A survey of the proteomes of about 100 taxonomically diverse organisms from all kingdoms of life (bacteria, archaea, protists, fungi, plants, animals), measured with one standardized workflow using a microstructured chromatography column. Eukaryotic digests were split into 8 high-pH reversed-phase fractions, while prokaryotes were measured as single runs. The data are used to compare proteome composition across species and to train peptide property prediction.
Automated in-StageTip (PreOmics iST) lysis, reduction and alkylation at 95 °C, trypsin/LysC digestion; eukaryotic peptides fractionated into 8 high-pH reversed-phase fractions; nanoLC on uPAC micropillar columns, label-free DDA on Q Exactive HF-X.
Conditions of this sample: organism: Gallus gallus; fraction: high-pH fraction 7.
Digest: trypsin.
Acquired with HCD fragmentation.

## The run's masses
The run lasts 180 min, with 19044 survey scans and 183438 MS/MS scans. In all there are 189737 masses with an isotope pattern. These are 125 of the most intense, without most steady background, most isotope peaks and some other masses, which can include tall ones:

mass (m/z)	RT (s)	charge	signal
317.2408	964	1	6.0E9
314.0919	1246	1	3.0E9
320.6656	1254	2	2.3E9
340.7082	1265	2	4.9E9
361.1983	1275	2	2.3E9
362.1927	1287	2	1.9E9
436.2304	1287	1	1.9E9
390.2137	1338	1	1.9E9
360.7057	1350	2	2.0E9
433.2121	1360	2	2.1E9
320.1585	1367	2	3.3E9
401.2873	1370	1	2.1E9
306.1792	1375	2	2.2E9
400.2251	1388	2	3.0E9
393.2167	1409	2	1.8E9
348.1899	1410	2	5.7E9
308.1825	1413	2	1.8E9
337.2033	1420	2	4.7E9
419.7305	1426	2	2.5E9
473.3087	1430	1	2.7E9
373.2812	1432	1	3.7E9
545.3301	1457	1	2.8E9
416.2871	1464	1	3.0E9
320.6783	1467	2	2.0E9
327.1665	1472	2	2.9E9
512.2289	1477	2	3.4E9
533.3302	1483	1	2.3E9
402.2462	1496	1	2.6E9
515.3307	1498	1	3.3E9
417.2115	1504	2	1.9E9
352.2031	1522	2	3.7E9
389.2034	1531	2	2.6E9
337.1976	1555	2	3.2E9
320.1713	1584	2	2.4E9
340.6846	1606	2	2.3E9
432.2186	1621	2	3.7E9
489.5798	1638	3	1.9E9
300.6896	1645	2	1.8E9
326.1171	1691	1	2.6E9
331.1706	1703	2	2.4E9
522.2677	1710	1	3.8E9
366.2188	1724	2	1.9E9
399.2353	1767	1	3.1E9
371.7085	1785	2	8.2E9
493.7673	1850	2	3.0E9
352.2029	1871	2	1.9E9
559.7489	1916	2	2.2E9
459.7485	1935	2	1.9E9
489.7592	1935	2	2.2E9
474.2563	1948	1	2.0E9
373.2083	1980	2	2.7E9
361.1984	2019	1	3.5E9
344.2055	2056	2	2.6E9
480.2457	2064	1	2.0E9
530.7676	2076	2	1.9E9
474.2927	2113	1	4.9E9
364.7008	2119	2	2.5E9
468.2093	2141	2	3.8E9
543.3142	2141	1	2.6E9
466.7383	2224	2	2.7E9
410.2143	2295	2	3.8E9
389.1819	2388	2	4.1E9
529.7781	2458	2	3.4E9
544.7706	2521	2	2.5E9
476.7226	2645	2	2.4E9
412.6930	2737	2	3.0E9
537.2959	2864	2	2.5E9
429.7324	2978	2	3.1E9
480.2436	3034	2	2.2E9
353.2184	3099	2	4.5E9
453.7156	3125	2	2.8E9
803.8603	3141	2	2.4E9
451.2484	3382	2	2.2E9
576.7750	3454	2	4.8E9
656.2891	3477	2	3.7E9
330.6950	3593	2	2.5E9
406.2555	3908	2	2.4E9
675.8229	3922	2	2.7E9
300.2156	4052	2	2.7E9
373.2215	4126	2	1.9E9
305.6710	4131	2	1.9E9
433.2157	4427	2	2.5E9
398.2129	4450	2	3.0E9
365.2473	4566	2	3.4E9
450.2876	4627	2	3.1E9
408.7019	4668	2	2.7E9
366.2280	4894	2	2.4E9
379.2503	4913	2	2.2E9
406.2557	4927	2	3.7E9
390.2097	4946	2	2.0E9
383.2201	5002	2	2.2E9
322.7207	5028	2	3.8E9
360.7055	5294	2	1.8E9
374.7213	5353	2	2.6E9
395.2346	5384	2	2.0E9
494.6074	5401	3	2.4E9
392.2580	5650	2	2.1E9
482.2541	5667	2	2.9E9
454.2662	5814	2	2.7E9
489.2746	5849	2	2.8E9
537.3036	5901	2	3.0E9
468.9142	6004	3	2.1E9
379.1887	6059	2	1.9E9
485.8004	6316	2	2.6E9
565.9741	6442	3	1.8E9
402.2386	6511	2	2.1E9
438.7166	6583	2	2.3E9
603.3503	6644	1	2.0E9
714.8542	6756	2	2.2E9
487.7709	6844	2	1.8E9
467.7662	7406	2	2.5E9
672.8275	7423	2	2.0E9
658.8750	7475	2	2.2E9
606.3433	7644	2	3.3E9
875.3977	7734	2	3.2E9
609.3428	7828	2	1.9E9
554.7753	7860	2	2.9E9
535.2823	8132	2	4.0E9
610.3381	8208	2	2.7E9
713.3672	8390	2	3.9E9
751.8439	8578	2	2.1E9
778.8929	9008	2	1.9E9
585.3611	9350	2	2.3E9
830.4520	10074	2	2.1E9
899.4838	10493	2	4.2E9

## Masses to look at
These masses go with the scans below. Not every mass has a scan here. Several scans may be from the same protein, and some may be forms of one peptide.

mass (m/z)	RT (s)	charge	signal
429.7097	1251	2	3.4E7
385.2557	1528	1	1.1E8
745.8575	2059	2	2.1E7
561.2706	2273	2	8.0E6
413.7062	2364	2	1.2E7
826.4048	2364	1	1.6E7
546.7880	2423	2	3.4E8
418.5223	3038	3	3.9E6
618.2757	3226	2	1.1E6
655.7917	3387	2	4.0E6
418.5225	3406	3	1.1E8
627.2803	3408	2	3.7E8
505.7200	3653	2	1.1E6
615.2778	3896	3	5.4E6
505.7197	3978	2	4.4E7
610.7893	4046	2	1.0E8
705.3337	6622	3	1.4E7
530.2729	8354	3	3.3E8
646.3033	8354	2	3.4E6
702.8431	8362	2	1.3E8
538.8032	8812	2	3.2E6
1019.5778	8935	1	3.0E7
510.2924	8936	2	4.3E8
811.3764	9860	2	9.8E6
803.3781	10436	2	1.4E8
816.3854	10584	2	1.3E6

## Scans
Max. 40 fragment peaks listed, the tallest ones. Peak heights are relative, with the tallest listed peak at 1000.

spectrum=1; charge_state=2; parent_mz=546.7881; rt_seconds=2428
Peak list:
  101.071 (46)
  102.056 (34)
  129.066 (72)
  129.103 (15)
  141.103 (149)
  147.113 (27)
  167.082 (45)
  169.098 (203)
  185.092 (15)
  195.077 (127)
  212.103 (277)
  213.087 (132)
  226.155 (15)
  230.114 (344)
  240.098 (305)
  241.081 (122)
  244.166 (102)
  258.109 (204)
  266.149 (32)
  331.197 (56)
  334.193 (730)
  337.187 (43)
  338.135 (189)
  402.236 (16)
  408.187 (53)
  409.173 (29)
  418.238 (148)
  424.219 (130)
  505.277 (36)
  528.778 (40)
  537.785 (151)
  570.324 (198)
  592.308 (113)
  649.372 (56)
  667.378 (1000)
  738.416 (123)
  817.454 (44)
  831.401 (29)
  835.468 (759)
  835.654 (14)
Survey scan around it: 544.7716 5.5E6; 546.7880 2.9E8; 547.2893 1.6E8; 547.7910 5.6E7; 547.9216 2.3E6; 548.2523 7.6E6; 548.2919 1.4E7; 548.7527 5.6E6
ID: QEPAPPAASPK
Reliability: 0.99
Protein: Eukaryotic translation initiation factor 4 gamma 1 (EIF4G1, A0A8V0Z8Y0)
Fragment assignments: 101.071 = a1, 102.056 = imm. E, 129.103 = y1-H2O, 141.103 = int(PA-CO), 147.113 = y1, 167.082 = int(SP-H2O), 169.098 = int(PA), 185.092 = int(SP), 226.155 = y2-H2O, 230.114 = a2, 240.098 = b2-H2O, 241.081 = b2-NH3, 244.166 = y2, 258.109 = b2, 266.149 = int(PAP), 331.197 = y3, 334.193 = y7++, 337.187 = int(APPA), 338.135 = b3-NH3, 402.236 = y4, 408.187 = b4-H2O, 409.173 = b4-NH3, 418.238 = y9++, 424.219 = int(PPAAS), 505.277 = int(PAPPAA), 537.785 = p-H2O++, 570.324 = y6, 649.372 = y7-H2O, 667.378 = y7, 738.416 = y8, 817.454 = y9-H2O, 831.401 = b9-H2O, 835.468 = y9

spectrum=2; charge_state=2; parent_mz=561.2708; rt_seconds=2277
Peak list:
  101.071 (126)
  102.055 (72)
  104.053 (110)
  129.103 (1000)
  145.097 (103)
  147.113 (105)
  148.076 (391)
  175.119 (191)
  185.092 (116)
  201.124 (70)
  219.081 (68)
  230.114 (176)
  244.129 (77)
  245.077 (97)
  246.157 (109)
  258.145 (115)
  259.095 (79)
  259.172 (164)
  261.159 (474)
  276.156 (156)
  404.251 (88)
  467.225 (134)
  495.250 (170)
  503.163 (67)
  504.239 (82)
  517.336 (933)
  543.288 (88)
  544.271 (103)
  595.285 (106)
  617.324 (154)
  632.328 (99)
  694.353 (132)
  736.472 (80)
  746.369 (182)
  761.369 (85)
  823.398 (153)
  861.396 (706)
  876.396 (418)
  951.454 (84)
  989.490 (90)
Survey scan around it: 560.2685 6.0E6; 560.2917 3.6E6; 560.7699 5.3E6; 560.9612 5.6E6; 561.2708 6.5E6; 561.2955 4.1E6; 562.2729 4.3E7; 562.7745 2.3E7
ID: MKDELEEAR with an M+1 precursor
Reliability: 0.99
Protein: Eukaryotic translation initiation factor 4 gamma 1 (EIF4G1, A0A8V0Z8Y0)
Fragment assignments: 102.055 = imm. E, 104.053 = imm. M, 175.119 = y1, 246.157 = y2, 495.250 = y8++, 504.239 = y4, 617.324 = y5, 746.369 = y6, 861.396 = y7, 989.490 = y8

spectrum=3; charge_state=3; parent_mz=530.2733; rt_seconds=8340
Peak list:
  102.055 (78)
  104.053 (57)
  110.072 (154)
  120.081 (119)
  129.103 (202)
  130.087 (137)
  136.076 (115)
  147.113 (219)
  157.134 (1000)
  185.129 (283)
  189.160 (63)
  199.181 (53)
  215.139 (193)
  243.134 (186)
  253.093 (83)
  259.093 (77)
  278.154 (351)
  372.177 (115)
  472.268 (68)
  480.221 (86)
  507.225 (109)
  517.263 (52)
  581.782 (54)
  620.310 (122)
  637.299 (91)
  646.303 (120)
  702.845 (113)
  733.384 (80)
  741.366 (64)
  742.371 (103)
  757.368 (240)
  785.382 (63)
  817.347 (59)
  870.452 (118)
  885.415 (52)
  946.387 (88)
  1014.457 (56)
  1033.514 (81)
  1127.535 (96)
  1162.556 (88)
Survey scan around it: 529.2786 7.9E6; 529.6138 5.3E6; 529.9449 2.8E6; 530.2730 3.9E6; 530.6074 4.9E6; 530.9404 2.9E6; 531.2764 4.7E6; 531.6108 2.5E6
ID: AIIEEYLHINDMK
Reliability: 0.55
Runners-up: AIIEEYLHLNDMK, probability 0.40
The sequence fits with Ile and with Leu.
Protein: Eukaryotic translation initiation factor 4 gamma 1 (EIF4G1, A0A8V0Z8Y0)
Fragment assignments under the best match: 102.055 = imm. E, 104.053 = imm. M, 110.072 = imm. H, 129.103 = y1-H2O, 130.087 = y1-NH3, 136.076 = imm. Y, 147.113 = y1, 157.134 = a2, 185.129 = b2, 215.139 = int(IE-CO), 243.134 = int(IE), 259.093 = int(EE), 278.154 = y2, 372.177 = int(IEE), 480.221 = int(HIND), 507.225 = y4, 517.263 = y8++, 581.782 = y9++, 620.310 = y5, 637.299 = y10-H2O++, 646.303 = y10++, 702.845 = y11++, 757.368 = y6, 870.452 = y7, 1033.514 = y8, 1162.556 = y9

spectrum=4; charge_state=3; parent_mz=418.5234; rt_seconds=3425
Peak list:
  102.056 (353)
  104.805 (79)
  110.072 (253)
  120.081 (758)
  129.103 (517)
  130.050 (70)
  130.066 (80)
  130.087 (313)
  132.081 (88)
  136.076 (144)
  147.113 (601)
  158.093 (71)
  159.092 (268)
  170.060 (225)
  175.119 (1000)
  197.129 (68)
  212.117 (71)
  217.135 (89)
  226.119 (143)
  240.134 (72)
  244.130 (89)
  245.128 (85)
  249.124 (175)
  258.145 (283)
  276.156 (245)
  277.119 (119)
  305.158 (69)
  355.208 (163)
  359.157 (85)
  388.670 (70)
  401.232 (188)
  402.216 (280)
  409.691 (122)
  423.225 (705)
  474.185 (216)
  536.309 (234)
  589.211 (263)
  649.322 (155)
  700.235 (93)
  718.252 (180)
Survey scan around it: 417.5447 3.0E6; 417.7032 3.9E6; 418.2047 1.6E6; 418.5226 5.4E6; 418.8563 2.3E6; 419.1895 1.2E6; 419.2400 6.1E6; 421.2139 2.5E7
ID: DKDDDEIFEK
Reliability: 0.99
Protein: Eukaryotic translation initiation factor 4 gamma 1 (EIF4G1, A0A8V0Z8Y0)
Fragment assignments: 102.056 = imm. E, 120.081 = imm. F, 129.103 = y1-H2O, 130.087 = y1-NH3, 147.113 = y1, 212.117 = y3++, 226.119 = b2-H2O, 244.130 = b2, 249.124 = int(FE-CO), 258.145 = y2-H2O, 276.156 = y2, 277.119 = int(FE), 359.157 = b3, 423.225 = y3, 474.185 = b4, 536.309 = y4, 589.211 = b5, 718.252 = b6

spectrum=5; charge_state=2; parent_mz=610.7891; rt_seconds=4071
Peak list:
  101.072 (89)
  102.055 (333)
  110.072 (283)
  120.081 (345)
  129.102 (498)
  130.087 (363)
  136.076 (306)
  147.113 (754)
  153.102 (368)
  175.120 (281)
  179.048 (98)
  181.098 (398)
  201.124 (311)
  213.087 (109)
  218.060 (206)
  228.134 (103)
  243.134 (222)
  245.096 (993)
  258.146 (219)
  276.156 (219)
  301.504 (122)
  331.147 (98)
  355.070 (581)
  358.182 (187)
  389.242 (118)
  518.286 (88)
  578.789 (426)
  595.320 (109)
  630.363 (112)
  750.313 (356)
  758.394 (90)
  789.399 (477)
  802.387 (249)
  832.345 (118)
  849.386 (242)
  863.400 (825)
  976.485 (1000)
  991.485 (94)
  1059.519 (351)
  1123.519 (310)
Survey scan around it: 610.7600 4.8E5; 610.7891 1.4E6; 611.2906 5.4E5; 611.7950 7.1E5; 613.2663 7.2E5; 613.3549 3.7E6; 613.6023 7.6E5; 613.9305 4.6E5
ID: PM[+15.9949]LSEEELEK
Reliability: 0.99
Protein: Eukaryotic translation initiation factor 4 gamma 1 (EIF4G1, A0A8V0Z8Y0)
Fragment assignments: 102.055 = imm. E, 129.102 = y1-H2O, 130.087 = y1-NH3, 147.113 = y1, 181.098 = b2-CH4SO, 201.124 = int(LS), 243.134 = int(EL), 245.096 = b2, 258.146 = y2-H2O, 276.156 = y2, 358.182 = b3, 389.242 = y3, 518.286 = y4, 578.789 = p-CH4SO++, 832.345 = b7, 863.400 = y7, 976.485 = y8, 1059.519 = y9-CH4SO, 1123.519 = y9

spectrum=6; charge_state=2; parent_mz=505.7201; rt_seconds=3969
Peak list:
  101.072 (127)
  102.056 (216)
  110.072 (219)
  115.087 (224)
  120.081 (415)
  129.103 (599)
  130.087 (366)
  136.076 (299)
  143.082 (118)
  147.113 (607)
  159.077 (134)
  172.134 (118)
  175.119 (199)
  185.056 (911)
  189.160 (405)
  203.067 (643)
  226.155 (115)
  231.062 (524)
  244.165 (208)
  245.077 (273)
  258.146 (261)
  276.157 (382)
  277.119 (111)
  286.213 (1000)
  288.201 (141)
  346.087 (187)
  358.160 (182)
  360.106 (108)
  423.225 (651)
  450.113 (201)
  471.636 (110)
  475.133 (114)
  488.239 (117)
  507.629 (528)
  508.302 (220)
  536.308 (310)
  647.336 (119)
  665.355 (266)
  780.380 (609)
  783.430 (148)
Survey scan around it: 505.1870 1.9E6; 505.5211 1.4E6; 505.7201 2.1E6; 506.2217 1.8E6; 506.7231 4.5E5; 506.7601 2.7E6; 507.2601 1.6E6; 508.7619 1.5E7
Compared with scan 4, the neutral mass is about 243.12 Da lighter. Shared peaks include scan 4's y1, y2, y3 and y4. Shifted by that mass: scan 4's b4 to 231.062 (b2 here), b5 to 346.087 (b3 here), b6 to 475.133 (b4 here).
ID: DDDEIFEK
Reliability: 0.95
Protein: Eukaryotic translation initiation factor 4 gamma 1 (EIF4G1, A0A8V0Z8Y0)
Fragment assignments: 102.056 = imm. E, 120.081 = imm. F, 129.103 = y1-H2O, 130.087 = y1-NH3, 147.113 = y1, 203.067 = a2, 231.062 = b2, 245.077 = int(DE), 258.146 = y2-H2O, 276.157 = y2, 277.119 = int(FE), 346.087 = b3, 358.160 = int(DEI), 360.106 = int(DDE), 423.225 = y3, 475.133 = b4, 536.308 = y4, 647.336 = y5-H2O, 665.355 = y5, 780.380 = y6

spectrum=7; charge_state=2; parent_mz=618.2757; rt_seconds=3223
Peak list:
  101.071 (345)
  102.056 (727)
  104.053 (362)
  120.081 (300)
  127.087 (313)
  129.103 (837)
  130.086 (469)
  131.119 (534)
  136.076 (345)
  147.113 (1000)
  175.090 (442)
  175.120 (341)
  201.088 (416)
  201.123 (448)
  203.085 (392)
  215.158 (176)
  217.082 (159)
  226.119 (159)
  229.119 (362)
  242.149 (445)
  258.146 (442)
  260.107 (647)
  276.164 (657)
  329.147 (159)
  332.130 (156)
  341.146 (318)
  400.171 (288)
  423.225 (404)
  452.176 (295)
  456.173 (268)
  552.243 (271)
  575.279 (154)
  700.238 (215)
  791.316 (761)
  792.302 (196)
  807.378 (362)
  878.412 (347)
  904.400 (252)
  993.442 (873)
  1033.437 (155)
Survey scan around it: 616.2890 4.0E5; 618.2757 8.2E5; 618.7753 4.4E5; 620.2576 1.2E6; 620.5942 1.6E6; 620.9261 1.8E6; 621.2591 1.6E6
Against scan 4, the neutral mass is about 18.01 Da lighter. Shared peaks include that scan's y1 and y3. Moved by the same mass: scan 4's b2 to 226.119, b3 to 341.146, b4 to 456.173, b6 to 700.238.
ID: D[-18.0106]KDDDEIFEK
Reliability: 0.70
Runners-up: DKD[-18.0106]DDEIFEK, probability 0.10; DKDD[-18.0106]DEIFEK, probability 0.05
The site of the modification is ambiguous.
Protein: Eukaryotic translation initiation factor 4 gamma 1 (EIF4G1, A0A8V0Z8Y0)
Fragment assignments under the best match: 102.056 = imm. E, 120.081 = imm. F, 129.103 = y1-H2O, 130.086 = y1-NH3, 147.113 = y1, 226.119 = b2, 258.146 = y2-H2O, 341.146 = b3, 423.225 = y3, 456.173 = b4, 700.238 = b6

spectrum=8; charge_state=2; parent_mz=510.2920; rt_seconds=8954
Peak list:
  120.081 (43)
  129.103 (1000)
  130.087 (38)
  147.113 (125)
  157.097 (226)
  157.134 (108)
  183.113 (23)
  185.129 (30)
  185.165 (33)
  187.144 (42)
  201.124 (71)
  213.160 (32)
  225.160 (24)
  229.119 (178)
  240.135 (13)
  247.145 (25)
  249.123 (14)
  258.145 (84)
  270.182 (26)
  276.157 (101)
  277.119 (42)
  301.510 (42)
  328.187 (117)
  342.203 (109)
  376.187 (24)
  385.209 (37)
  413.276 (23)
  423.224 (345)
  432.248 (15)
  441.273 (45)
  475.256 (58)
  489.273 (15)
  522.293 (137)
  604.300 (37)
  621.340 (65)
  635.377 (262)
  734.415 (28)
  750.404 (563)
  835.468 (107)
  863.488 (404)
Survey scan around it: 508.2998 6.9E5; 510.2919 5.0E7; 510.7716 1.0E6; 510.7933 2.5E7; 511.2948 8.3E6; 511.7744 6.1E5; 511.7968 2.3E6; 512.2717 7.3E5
ID: GVIDLVFEK
Reliability: 0.99
Protein: Eukaryotic translation initiation factor 4 gamma 1 (EIF4G1, A0A8V0Z8Y0)
Fragment assignments: 120.081 = imm. F, 129.103 = a2, 130.087 = y1-NH3, 147.113 = y1, 157.097 = b2, 185.165 = int(VI-CO), 201.124 = int(ID-CO), 213.160 = int(VI), 229.119 = int(ID), 247.145 = int(VF), 249.123 = int(FE-CO), 258.145 = y2-H2O, 270.182 = b3, 276.157 = y2, 277.119 = int(FE), 328.187 = int(VID), 342.203 = int(IDL), 376.187 = int(VFE), 385.209 = b4, 423.224 = y3, 432.248 = y7++, 441.273 = int(VIDL), 475.256 = int(DLVF), 489.273 = int(LVFE), 522.293 = y4, 635.377 = y5, 750.404 = y6, 863.488 = y7

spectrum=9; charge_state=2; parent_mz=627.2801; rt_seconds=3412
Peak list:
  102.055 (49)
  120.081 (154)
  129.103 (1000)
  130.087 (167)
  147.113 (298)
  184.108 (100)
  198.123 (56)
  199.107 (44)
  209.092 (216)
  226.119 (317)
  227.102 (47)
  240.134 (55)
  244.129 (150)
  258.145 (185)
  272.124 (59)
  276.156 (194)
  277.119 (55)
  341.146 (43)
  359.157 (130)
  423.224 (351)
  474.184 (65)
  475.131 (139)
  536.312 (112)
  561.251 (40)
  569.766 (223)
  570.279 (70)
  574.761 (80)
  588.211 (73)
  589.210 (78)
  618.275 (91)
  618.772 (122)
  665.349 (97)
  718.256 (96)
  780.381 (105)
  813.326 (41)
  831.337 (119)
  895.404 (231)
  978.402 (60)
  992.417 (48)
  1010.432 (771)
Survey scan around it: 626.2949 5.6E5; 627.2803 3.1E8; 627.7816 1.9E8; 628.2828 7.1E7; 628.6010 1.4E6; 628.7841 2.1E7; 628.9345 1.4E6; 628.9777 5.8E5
Same neutral mass as scan 4, in a different charge state and at about the same time. The peaks in common include that scan's b3, b4, b5, b6, y1, y2, y3 and y4.
ID: DKDDDEIFEK
Reliability: 0.99
Protein: Eukaryotic translation initiation factor 4 gamma 1 (EIF4G1, A0A8V0Z8Y0)
Fragment assignments: 102.055 = imm. E, 120.081 = imm. F, 129.103 = y1-H2O, 130.087 = y1-NH3, 147.113 = y1, 226.119 = b2-H2O, 227.102 = b2-NH3, 244.129 = b2, 258.145 = y2-H2O, 276.156 = y2, 277.119 = int(FE), 341.146 = b3-H2O, 359.157 = b3, 423.224 = y3, 474.184 = b4, 475.131 = int(DDDE), 536.312 = y4, 561.251 = y9-NH3++, 569.766 = y9++, 589.210 = b5, 618.275 = p-H2O++, 618.772 = p-NH3++, 665.349 = y5, 718.256 = b6, 780.381 = y6, 813.326 = b7-H2O, 831.337 = b7, 895.404 = y7, 978.402 = b8, 992.417 = y8-H2O, 1010.432 = y8

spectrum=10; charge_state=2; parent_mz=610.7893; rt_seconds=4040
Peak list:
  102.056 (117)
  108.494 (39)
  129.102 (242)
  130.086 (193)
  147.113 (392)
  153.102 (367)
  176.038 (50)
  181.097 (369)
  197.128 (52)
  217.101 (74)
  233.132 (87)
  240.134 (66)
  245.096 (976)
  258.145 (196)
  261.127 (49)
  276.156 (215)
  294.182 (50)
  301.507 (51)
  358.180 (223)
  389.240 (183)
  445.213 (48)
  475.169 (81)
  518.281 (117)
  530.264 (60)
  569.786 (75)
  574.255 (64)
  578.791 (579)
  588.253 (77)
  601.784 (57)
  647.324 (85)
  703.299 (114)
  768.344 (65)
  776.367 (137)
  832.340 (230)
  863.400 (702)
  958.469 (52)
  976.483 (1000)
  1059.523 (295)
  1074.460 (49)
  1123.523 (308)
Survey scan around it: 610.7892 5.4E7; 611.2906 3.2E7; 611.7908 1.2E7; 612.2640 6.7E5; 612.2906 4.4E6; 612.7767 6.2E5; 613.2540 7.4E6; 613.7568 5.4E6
Same precursor as scan 5. The peaks in common include that scan's b7, y1, y2, y3, y4, y7, y8 and y9.
ID: PM[+15.9949]LSEEELEK
Reliability: 0.99
Protein: Eukaryotic translation initiation factor 4 gamma 1 (EIF4G1, A0A8V0Z8Y0)
Fragment assignments: 102.056 = imm. E, 129.102 = y1-H2O, 130.086 = y1-NH3, 147.113 = y1, 181.097 = b2-CH4SO, 217.101 = a2, 233.132 = int(M[+15.9949]L-CO), 245.096 = b2, 258.145 = y2-H2O, 261.127 = int(M[+15.9949]L), 276.156 = y2, 294.182 = b3-CH4SO, 358.180 = b3, 389.240 = y3, 445.213 = b4, 475.169 = int(SEEE), 518.281 = y4, 574.255 = b5, 578.791 = p-CH4SO++, 601.784 = p-H2O++, 647.324 = y5, 703.299 = b6, 768.344 = b7-CH4SO, 776.367 = y6, 832.340 = b7, 863.400 = y7, 958.469 = y8-H2O, 976.483 = y8, 1059.523 = y9-CH4SO, 1074.460 = b9, 1123.523 = y9

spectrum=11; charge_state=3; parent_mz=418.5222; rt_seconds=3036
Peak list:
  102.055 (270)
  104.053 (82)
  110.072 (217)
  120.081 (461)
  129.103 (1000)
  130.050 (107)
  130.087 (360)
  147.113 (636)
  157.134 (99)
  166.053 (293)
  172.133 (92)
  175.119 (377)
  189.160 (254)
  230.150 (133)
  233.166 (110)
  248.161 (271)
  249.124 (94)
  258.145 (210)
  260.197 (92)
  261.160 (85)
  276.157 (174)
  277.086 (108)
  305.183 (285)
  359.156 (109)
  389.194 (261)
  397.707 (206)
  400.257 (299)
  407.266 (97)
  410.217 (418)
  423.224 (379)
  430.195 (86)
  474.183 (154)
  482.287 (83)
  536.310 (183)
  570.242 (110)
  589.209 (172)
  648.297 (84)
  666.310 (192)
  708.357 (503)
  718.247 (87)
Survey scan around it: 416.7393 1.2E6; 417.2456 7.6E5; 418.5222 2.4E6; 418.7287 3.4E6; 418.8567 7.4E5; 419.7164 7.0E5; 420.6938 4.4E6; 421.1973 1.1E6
Same neutral mass as scan 9, in a different charge state, but 6 min earlier. The peaks in common include scan 9's b3, b4, b5, b6, y1, y2, y3 and y4.
ID: DKDDDEIFEK
Reliability: 0.99
Protein: Eukaryotic translation initiation factor 4 gamma 1 (EIF4G1, A0A8V0Z8Y0)
Fragment assignments: 102.055 = imm. E, 120.081 = imm. F, 129.103 = y1-H2O, 130.087 = y1-NH3, 147.113 = y1, 258.145 = y2-H2O, 276.157 = y2, 359.156 = b3, 423.224 = y3, 474.183 = b4, 536.310 = y4, 589.209 = b5, 718.247 = b6

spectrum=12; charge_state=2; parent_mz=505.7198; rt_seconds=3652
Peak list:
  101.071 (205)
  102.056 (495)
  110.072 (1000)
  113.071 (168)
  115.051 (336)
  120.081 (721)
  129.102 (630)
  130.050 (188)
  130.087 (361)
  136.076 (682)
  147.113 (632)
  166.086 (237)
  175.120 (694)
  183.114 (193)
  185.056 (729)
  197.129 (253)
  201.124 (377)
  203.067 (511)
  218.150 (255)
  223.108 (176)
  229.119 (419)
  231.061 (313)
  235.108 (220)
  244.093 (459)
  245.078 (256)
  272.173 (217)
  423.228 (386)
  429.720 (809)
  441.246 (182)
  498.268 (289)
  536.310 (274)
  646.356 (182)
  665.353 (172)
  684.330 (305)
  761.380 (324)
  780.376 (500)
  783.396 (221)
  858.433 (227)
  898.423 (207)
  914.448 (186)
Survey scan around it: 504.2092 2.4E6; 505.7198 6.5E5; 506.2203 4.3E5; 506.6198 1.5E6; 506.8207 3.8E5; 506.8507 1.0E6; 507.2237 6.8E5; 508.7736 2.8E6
The same precursor as scan 6, but 5 min earlier. The peaks in common include scan 6's b2, y1, y3, y4, y5 and y6.
ID: DDDEIFEK
Reliability: 0.98
Protein: Eukaryotic translation initiation factor 4 gamma 1 (EIF4G1, A0A8V0Z8Y0)
Fragment assignments: 102.056 = imm. E, 120.081 = imm. F, 129.102 = y1-H2O, 130.087 = y1-NH3, 147.113 = y1, 203.067 = a2, 231.061 = b2, 423.228 = y3, 536.310 = y4, 665.353 = y5, 780.376 = y6

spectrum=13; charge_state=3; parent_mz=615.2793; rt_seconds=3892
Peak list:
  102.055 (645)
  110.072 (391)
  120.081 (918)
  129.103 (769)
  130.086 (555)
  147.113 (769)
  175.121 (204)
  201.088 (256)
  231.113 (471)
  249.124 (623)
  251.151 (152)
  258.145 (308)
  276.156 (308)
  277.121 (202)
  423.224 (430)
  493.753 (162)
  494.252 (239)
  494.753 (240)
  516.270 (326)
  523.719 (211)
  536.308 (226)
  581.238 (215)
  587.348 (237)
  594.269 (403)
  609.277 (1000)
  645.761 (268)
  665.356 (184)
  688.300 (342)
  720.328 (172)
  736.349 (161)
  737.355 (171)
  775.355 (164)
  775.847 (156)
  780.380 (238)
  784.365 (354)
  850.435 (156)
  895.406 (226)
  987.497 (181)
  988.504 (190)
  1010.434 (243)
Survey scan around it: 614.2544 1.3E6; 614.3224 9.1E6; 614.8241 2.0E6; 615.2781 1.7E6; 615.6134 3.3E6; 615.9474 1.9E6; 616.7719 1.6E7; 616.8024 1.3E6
ID: EFEK[+57.0215]DKDDDEIFEK
Reliability: 0.45
Runners-up: EFEKDK[+57.0215]DDDEIFEK, probability 0.20; EFE[+57.0215]KDKDDDEIFEK, probability 0.05
The site of the modification is ambiguous.
Protein: Eukaryotic translation initiation factor 4 gamma 1 (EIF4G1, A0A8V0Z8Y0), if the peptide is right
Fragment assignments under the best match: 102.055 = a1, 120.081 = imm. F, 129.103 = y1-H2O, 130.086 = y1-NH3, 147.113 = y1, 249.124 = a2, 258.145 = y2-H2O, 276.156 = y2, 277.121 = b2, 423.224 = y3, 536.308 = y4, 581.238 = b9-H2O++, 609.277 = p-H2O+++, 645.761 = b10-H2O++, 665.356 = y5, 688.300 = b5-H2O, 775.355 = y12-H2O++, 780.380 = y6, 784.365 = y12++, 895.406 = y7, 1010.434 = y8

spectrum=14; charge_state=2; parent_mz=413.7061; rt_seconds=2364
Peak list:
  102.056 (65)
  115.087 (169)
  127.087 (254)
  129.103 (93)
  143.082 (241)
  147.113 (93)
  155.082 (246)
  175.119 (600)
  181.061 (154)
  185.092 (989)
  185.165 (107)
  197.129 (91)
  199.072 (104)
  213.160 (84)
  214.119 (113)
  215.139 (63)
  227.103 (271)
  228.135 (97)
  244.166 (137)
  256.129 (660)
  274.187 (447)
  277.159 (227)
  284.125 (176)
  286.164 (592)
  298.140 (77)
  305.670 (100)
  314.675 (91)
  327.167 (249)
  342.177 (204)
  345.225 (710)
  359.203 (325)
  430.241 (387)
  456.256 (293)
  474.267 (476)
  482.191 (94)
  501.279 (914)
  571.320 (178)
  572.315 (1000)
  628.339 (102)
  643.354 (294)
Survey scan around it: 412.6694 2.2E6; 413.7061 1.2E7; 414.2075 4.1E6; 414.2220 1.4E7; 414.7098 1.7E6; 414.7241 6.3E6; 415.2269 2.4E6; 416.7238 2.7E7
ID: [-17.0265]-QSGPEAVR
Reliability: 0.99
Protein: Eukaryotic translation initiation factor 4 gamma 1 (EIF4G1, A0A8V0Z8Y0)
Fragment assignments: 102.056 = imm. E, 175.119 = y1, 181.061 = b2-H2O, 199.072 = b2, 274.187 = y2, 277.159 = y5-H2O++, 284.125 = int(GPE), 286.164 = y5++, 298.140 = int(PEA), 305.670 = y6-H2O++, 314.675 = y6++, 345.225 = y3, 456.256 = y4-H2O, 474.267 = y4, 482.191 = b5, 571.320 = y5, 628.339 = y6

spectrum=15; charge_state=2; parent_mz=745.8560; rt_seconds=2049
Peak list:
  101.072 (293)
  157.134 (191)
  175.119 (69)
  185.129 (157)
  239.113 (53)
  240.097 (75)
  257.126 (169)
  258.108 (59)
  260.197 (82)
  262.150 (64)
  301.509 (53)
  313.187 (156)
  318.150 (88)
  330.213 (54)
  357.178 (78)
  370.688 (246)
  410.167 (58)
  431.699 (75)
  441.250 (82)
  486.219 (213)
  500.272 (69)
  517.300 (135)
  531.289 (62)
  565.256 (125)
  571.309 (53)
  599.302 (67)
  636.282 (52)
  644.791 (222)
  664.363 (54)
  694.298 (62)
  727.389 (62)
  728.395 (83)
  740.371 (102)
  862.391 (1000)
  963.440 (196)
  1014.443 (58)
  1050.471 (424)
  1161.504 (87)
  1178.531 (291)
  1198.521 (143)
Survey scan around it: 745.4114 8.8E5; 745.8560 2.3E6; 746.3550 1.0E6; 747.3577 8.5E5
ID: ALQQSTPAESSESR
Reliability: 0.99
Protein: Eukaryotic translation initiation factor 4 gamma 1 (EIF4G1, A0A8V0Z8Y0)
Fragment assignments: 101.072 = imm. Q, 157.134 = a2, 175.119 = y1, 185.129 = b2, 257.126 = int(QQ), 262.150 = y2, 313.187 = b3, 357.178 = int(STPA), 431.699 = y8++, 441.250 = b4, 565.256 = y5, 644.791 = y12-H2O++, 694.298 = y6, 862.391 = y8, 963.440 = y9, 1050.471 = y10, 1161.504 = y11-NH3, 1178.531 = y11

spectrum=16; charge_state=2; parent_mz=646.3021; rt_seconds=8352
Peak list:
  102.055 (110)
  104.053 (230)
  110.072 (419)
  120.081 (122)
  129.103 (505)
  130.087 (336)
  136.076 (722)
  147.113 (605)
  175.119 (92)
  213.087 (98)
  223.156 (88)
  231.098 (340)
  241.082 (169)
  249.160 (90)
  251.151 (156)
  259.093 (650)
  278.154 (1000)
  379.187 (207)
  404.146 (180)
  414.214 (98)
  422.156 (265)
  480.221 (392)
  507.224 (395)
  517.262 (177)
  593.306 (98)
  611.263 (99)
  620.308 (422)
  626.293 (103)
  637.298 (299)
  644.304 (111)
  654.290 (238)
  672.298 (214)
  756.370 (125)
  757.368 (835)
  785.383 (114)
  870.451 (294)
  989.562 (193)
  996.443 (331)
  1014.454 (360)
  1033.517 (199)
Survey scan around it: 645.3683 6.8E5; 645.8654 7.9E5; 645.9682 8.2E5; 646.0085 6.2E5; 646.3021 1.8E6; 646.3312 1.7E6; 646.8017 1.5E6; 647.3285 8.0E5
ID: EEYLHINDMK
Reliability: 0.70
Runners-up: EEYLHLNDMK, probability 0.30
The sequence fits with Ile and with Leu.
Protein: Eukaryotic translation initiation factor 4 gamma 1 (EIF4G1, A0A8V0Z8Y0)
Fragment assignments under the best match: 102.055 = a1, 104.053 = imm. M, 110.072 = imm. H, 129.103 = y1-H2O, 130.087 = y1-NH3, 136.076 = imm. Y, 147.113 = y1, 223.156 = int(LH-CO), 231.098 = a2, 241.082 = b2-H2O, 251.151 = int(LH), 259.093 = b2, 278.154 = y2, 379.187 = y6++, 404.146 = b3-H2O, 414.214 = int(YLH), 422.156 = b3, 480.221 = int(HIND), 507.224 = y4, 517.262 = y8++, 620.308 = y5, 637.298 = p-H2O++, 644.304 = a5, 654.290 = b5-H2O, 672.298 = b5, 757.368 = y6, 785.383 = b6, 870.451 = y7, 996.443 = b8-H2O, 1014.454 = b8, 1033.517 = y8

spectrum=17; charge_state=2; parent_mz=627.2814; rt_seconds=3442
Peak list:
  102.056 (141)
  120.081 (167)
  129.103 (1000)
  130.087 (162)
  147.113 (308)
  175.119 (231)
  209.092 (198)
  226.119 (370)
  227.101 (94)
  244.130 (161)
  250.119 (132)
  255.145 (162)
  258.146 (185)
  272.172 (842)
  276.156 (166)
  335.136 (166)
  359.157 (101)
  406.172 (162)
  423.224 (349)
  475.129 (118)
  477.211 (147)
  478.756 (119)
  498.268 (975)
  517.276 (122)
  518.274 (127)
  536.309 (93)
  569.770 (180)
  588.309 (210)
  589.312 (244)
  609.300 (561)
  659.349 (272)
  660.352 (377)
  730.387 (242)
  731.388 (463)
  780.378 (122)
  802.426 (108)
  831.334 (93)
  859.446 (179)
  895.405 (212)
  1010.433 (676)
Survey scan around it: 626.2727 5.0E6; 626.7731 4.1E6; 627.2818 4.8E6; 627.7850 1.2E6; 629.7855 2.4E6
The same neutral mass as scan 4, in a different charge state and at about the same time. Recurring here: that scan's b2, b3, y1, y2, y3 and y4.
ID: DKDDDEIFEK
Reliability: 0.99
Protein: Eukaryotic translation initiation factor 4 gamma 1 (EIF4G1, A0A8V0Z8Y0)
Fragment assignments: 102.056 = imm. E, 120.081 = imm. F, 129.103 = y1-H2O, 130.087 = y1-NH3, 147.113 = y1, 226.119 = b2-H2O, 227.101 = b2-NH3, 244.130 = b2, 258.146 = y2-H2O, 276.156 = y2, 359.157 = b3, 423.224 = y3, 475.129 = int(DDDE), 536.309 = y4, 569.770 = y9++, 780.378 = y6, 831.334 = b7, 895.405 = y7, 1010.433 = y8

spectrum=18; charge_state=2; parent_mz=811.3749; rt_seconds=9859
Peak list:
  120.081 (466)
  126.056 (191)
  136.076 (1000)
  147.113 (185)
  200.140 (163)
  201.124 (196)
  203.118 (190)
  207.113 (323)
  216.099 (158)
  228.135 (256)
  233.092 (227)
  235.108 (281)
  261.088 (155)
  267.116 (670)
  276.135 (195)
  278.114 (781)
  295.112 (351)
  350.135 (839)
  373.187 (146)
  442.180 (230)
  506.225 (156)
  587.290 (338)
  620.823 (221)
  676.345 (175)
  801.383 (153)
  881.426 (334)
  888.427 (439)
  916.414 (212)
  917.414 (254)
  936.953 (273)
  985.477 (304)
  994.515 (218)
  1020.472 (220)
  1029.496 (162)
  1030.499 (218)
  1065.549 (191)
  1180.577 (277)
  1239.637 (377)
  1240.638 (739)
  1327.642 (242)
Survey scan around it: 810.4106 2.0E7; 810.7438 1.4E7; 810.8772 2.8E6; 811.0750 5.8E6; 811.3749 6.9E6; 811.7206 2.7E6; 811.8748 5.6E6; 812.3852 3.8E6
ID: M[+15.9949]FFDALYDEDVIK
Reliability: 0.99
Protein: Eukaryotic translation initiation factor 4 gamma 1 (EIF4G1, A0A8V0Z8Y0)
Fragment assignments: 120.081 = imm. F, 136.076 = imm. Y, 147.113 = y1, 267.116 = a2, 295.112 = b2, 442.180 = b3, 881.426 = y7, 994.515 = y8, 1065.549 = y9, 1180.577 = y10, 1327.642 = y11
Further peaks fit a co-eluting peptide: YNLDLTNLNQPLLDVDHTSSR (3+, m/z 810.07): 278.114 = b2, 506.225 = b4, 587.290 = y5, 801.383 = y7, 916.414 = y8, 1029.496 = y9, 1239.637 = y11

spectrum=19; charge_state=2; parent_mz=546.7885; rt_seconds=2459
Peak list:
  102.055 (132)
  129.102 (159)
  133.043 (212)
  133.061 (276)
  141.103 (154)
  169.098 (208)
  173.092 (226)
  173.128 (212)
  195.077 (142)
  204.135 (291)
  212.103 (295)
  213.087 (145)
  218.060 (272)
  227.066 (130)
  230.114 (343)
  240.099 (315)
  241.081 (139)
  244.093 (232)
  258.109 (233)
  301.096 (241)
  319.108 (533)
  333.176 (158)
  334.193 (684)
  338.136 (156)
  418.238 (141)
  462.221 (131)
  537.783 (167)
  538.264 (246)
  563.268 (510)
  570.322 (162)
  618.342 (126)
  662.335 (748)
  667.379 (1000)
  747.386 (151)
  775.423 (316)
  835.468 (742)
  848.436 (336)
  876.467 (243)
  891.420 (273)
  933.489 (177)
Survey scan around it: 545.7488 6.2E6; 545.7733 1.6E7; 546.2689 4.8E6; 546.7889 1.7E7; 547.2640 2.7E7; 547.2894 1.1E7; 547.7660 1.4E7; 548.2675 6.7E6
Same precursor as scan 1. Recurring here: scan 1's b2, y6, y7, y7++, y9 and y9++.
ID: QEPAPPAASPK
Reliability: 0.65
Protein: Eukaryotic translation initiation factor 4 gamma 1 (EIF4G1, A0A8V0Z8Y0), if the peptide is right
Fragment assignments: 102.055 = imm. E, 129.102 = y1-H2O, 230.114 = a2, 240.099 = b2-H2O, 241.081 = b2-NH3, 258.109 = b2, 334.193 = y7++, 338.136 = b3-NH3, 418.238 = y9++, 537.783 = p-H2O++, 570.322 = y6, 667.379 = y7, 835.468 = y9

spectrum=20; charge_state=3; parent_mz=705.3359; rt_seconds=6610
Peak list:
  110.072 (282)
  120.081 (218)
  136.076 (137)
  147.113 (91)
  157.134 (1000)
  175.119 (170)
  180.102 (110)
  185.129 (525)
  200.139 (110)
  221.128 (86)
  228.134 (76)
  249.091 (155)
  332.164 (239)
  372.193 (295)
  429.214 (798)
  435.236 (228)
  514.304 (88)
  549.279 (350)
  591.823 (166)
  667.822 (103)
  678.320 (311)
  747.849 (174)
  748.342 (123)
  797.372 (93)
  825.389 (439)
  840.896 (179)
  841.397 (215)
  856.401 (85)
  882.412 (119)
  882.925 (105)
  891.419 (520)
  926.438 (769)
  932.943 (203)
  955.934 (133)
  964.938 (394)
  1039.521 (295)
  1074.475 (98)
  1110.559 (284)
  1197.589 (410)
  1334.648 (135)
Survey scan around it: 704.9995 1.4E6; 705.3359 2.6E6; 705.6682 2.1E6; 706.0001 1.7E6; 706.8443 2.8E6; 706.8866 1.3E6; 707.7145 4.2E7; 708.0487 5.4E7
ID: ALM[+15.9949]TSVC[+57.0215]HSAITFENPYR with an M+1 precursor
Reliability: 0.99
Protein: Eukaryotic translation initiation factor 4 gamma 1 (EIF4G1, A0A8V0Z8Y0)
Fragment assignments: 110.072 = imm. H, 120.081 = imm. F, 136.076 = imm. Y, 157.134 = a2, 175.119 = y1, 185.129 = b2, 249.091 = int(M[+15.9949]T), 332.164 = b3, 435.236 = y3, 549.279 = y4, 678.320 = y5, 747.849 = y12++, 797.372 = y13++, 825.389 = y6, 840.896 = y14++, 841.397 = y14++ M+1, 882.412 = y15-H2O++, 891.419 = y15++, 926.438 = y7, 932.943 = y16-CH4SO++, 955.934 = y16-H2O++, 964.938 = y16++, 1039.521 = y8, 1074.475 = b10, 1110.559 = y9, 1197.589 = y10, 1334.648 = y11

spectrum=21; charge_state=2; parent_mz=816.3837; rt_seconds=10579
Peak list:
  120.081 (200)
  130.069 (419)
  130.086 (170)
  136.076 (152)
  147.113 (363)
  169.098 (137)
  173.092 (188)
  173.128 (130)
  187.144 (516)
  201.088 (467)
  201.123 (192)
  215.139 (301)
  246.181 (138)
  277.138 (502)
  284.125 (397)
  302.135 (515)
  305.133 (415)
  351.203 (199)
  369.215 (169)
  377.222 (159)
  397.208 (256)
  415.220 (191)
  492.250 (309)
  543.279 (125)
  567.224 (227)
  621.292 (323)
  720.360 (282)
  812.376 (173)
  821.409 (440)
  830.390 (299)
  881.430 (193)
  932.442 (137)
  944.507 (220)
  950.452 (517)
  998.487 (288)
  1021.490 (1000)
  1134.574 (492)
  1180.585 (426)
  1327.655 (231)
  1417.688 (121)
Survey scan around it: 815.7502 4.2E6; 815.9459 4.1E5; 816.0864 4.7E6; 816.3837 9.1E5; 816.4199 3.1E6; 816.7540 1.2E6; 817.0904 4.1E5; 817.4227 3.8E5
ID: [+26.0157]-MFFDALYDEDVIK
Reliability: 0.35
Protein: Eukaryotic translation initiation factor 4 gamma 1 (EIF4G1, A0A8V0Z8Y0), if the peptide is right
Fragment assignments: 120.081 = imm. F, 130.069 = a1, 130.086 = y1-NH3, 136.076 = imm. Y, 147.113 = y1, 277.138 = a2, 305.133 = b2, 567.224 = b4, 881.430 = y7, 1180.585 = y10, 1327.655 = y11

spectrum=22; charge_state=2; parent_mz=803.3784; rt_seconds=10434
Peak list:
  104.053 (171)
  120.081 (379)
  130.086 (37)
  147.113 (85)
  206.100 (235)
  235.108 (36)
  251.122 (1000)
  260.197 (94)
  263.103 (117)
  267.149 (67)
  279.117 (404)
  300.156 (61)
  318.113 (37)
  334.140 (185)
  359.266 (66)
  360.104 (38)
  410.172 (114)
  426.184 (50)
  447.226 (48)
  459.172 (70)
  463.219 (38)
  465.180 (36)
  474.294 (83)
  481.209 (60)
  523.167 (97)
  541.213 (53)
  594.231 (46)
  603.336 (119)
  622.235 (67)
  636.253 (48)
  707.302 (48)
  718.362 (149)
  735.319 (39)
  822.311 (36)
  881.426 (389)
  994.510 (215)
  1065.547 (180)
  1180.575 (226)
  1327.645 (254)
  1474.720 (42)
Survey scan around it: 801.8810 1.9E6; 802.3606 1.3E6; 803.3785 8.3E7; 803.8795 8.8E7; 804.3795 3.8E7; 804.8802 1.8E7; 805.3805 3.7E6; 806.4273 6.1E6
Compared with scan 18, this peptide measures about 15.99 Da lighter. Shared peaks include scan 18's y1, y7, y8, y9, y10 and y11. Shifted by that mass: scan 18's b2 to 279.117, b3 to 426.184.
ID: MFFDALYDEDVIK
Reliability: 0.99
Protein: Eukaryotic translation initiation factor 4 gamma 1 (EIF4G1, A0A8V0Z8Y0)
Fragment assignments: 104.053 = imm. M, 120.081 = imm. F, 130.086 = y1-NH3, 147.113 = y1, 235.108 = int(FD-CO), 251.122 = a2, 260.197 = y2, 263.103 = int(FD), 279.117 = b2, 300.156 = int(DAL), 334.140 = int(FDA), 359.266 = y3, 360.104 = int(DED), 410.172 = int(FFD), 426.184 = b3, 447.226 = int(FDAL), 459.172 = int(DEDV), 463.219 = int(DALY), 474.294 = y4, 481.209 = int(FFDA), 523.167 = int(YDED), 541.213 = b4, 603.336 = y5, 718.362 = y6, 881.426 = y7, 994.510 = y8, 1065.547 = y9, 1180.575 = y10, 1327.645 = y11, 1474.720 = y12

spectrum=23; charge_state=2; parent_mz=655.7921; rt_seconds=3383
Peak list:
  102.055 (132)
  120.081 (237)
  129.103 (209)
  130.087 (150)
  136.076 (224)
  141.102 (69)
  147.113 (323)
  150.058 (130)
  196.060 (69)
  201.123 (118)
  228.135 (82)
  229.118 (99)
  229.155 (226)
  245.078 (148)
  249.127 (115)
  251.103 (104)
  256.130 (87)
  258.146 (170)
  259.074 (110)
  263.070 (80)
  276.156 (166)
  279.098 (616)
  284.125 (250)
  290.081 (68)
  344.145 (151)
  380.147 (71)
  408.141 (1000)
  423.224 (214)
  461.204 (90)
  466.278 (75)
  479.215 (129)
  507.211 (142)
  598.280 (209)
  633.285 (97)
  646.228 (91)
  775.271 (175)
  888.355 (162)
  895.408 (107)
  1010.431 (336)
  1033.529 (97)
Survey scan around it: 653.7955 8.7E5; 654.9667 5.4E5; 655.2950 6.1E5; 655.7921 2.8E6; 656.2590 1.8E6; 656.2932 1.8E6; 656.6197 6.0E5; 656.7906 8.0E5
Relative to scan 4, this peptide measures about 57.02 Da heavier. Shared peaks include scan 4's y1, y2 and y3. Shifted by that mass: that scan's b5 to 646.228, b6 to 775.271.
ID: DK[+57.0215]DDDEIFEK
Reliability: 0.75
Protein: Eukaryotic translation initiation factor 4 gamma 1 (EIF4G1, A0A8V0Z8Y0), if the peptide is right
Fragment assignments: 102.055 = imm. E, 120.081 = imm. F, 129.103 = y1-H2O, 130.087 = y1-NH3, 147.113 = y1, 258.146 = y2-H2O, 276.156 = y2, 284.125 = b2-NH3, 423.224 = y3, 598.280 = y9++, 646.228 = b5, 775.271 = b6, 888.355 = b7, 895.408 = y7, 1010.431 = y8

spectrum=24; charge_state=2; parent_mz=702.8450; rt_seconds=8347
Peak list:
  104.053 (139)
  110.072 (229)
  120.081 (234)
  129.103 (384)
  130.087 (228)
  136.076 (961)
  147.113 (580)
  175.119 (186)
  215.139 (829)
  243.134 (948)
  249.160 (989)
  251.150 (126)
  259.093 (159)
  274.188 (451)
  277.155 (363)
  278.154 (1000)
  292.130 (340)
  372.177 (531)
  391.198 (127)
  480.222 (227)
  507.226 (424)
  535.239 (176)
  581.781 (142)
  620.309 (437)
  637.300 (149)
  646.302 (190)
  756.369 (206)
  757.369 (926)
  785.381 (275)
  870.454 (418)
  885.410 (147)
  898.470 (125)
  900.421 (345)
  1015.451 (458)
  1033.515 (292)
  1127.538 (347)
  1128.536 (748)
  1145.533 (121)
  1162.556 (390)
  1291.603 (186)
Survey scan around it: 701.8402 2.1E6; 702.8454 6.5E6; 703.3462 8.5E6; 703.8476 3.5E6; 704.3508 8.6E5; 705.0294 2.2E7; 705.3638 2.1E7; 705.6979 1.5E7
ID: IEEYLHINDMK
Reliability: 0.70
Runners-up: IEEYLHLNDMK, probability 0.30
The sequence fits with Ile and with Leu.
Protein: Eukaryotic translation initiation factor 4 gamma 1 (EIF4G1, A0A8V0Z8Y0)
Fragment assignments under the best match: 104.053 = imm. M, 110.072 = imm. H, 129.103 = y1-H2O, 130.087 = y1-NH3, 136.076 = imm. Y, 147.113 = y1, 215.139 = a2, 243.134 = b2, 249.160 = int(YL-CO), 251.150 = int(LH), 259.093 = int(EE), 277.155 = int(YL), 278.154 = y2, 372.177 = b3, 480.222 = int(HIND), 507.226 = y4, 535.239 = b4, 581.781 = y9++, 620.309 = y5, 637.300 = y10-H2O++, 646.302 = y10++, 757.369 = y6, 785.381 = b6, 870.454 = y7, 898.470 = b7, 1033.515 = y8, 1127.538 = b9, 1145.533 = y9-NH3, 1162.556 = y9, 1291.603 = y10

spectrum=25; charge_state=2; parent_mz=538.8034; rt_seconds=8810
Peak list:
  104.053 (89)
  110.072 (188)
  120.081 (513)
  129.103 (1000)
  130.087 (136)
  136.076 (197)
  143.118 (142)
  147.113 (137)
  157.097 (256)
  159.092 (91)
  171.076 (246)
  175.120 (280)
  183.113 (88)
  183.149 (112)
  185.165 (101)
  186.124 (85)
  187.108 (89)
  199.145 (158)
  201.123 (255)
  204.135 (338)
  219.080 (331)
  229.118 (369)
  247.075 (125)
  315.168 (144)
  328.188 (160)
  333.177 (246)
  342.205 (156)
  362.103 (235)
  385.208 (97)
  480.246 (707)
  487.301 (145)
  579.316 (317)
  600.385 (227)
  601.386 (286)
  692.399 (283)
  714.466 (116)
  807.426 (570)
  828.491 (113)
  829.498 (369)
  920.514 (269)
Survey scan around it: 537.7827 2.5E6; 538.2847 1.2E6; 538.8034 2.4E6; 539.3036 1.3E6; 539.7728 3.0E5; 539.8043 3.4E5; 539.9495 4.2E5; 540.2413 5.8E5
Relative to scan 8, this peptide measures about 57.02 Da heavier. Shared peaks include that scan's b2 and b4. Moved by the same mass: that scan's y1 to 204.135, y2 to 333.177, y3 to 480.246, y4 to 579.316, y5 to 692.399.
ID: GVIDLVFEK[+57.0215]
Reliability: 0.55
Runners-up: GVIDLVFE[+57.0215]K, probability 0.20
The site of the modification is ambiguous.
Protein: Eukaryotic translation initiation factor 4 gamma 1 (EIF4G1, A0A8V0Z8Y0), if the peptide is right
Fragment assignments under the best match: 120.081 = imm. F, 129.103 = a2, 157.097 = b2, 186.124 = y1-H2O, 187.108 = y1-NH3, 201.123 = int(ID-CO), 204.135 = y1, 229.118 = int(ID), 315.168 = y2-H2O, 328.188 = int(VID), 333.177 = y2, 342.205 = int(IDL), 385.208 = b4, 480.246 = y3, 579.316 = y4, 692.399 = y5, 807.426 = y6, 920.514 = y7

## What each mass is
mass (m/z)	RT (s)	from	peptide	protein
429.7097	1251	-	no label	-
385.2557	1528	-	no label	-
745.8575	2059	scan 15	ALQQSTPAESSESR	EIF4G1
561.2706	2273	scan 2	MKDELEEAR with an M+1 precursor	EIF4G1
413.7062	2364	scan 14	[-17.0265]-QSGPEAVR	EIF4G1
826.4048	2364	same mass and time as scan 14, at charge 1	[-17.0265]-QSGPEAVR	EIF4G1
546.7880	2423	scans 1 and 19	QEPAPPAASPK	EIF4G1
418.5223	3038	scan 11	DKDDDEIFEK	EIF4G1
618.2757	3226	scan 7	D[-18.0106]KDDDEIFEK (site uncertain)	EIF4G1
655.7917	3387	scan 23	DK[+57.0215]DDDEIFEK (uncertain)	EIF4G1, if the peptide is right
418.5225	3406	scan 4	DKDDDEIFEK	EIF4G1
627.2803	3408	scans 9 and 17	DKDDDEIFEK	EIF4G1
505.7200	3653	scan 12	DDDEIFEK	EIF4G1
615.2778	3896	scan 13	EFEK[+57.0215]DKDDDEIFEK (only a guess)	EIF4G1, if the peptide is right
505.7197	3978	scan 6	DDDEIFEK	EIF4G1
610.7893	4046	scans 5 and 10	PM[+15.9949]LSEEELEK	EIF4G1
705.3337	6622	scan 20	ALM[+15.9949]TSVC[+57.0215]HSAITFENPYR with an M+1 precursor	EIF4G1
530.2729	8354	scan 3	AIIEEYLHINDMK (I or L uncertain)	EIF4G1
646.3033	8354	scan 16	EEYLHINDMK (I or L uncertain)	EIF4G1
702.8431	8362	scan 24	IEEYLHINDMK (I or L uncertain)	EIF4G1
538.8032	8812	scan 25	GVIDLVFEK[+57.0215] (uncertain)	EIF4G1, if the peptide is right
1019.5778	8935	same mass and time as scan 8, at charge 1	GVIDLVFEK	EIF4G1
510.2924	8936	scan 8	GVIDLVFEK	EIF4G1
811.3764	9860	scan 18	M[+15.9949]FFDALYDEDVIK	EIF4G1
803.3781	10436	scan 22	MFFDALYDEDVIK	EIF4G1
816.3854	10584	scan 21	[+26.0157]-MFFDALYDEDVIK (only a guess)	EIF4G1, if the peptide is right

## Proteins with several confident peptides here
- Scans 1, 2, 3, 4, 5, 6, 7, 8, 9, 10, 11, 12, 14, 15, 16, 17, 18, 20, 22 and 24: 13 peptides of Eukaryotic translation initiation factor 4 gamma 1 (EIF4G1, A0A8V0Z8Y0). These scans cover residues 839-847, 897-906, 923-931, 1166-1179, 1247-1254, 1272-1292, 1296-1308, 1529-1546 and 1592-1604 of its 1647 residues. Scans 13, 19, 21, 23 and 25 may belong here too.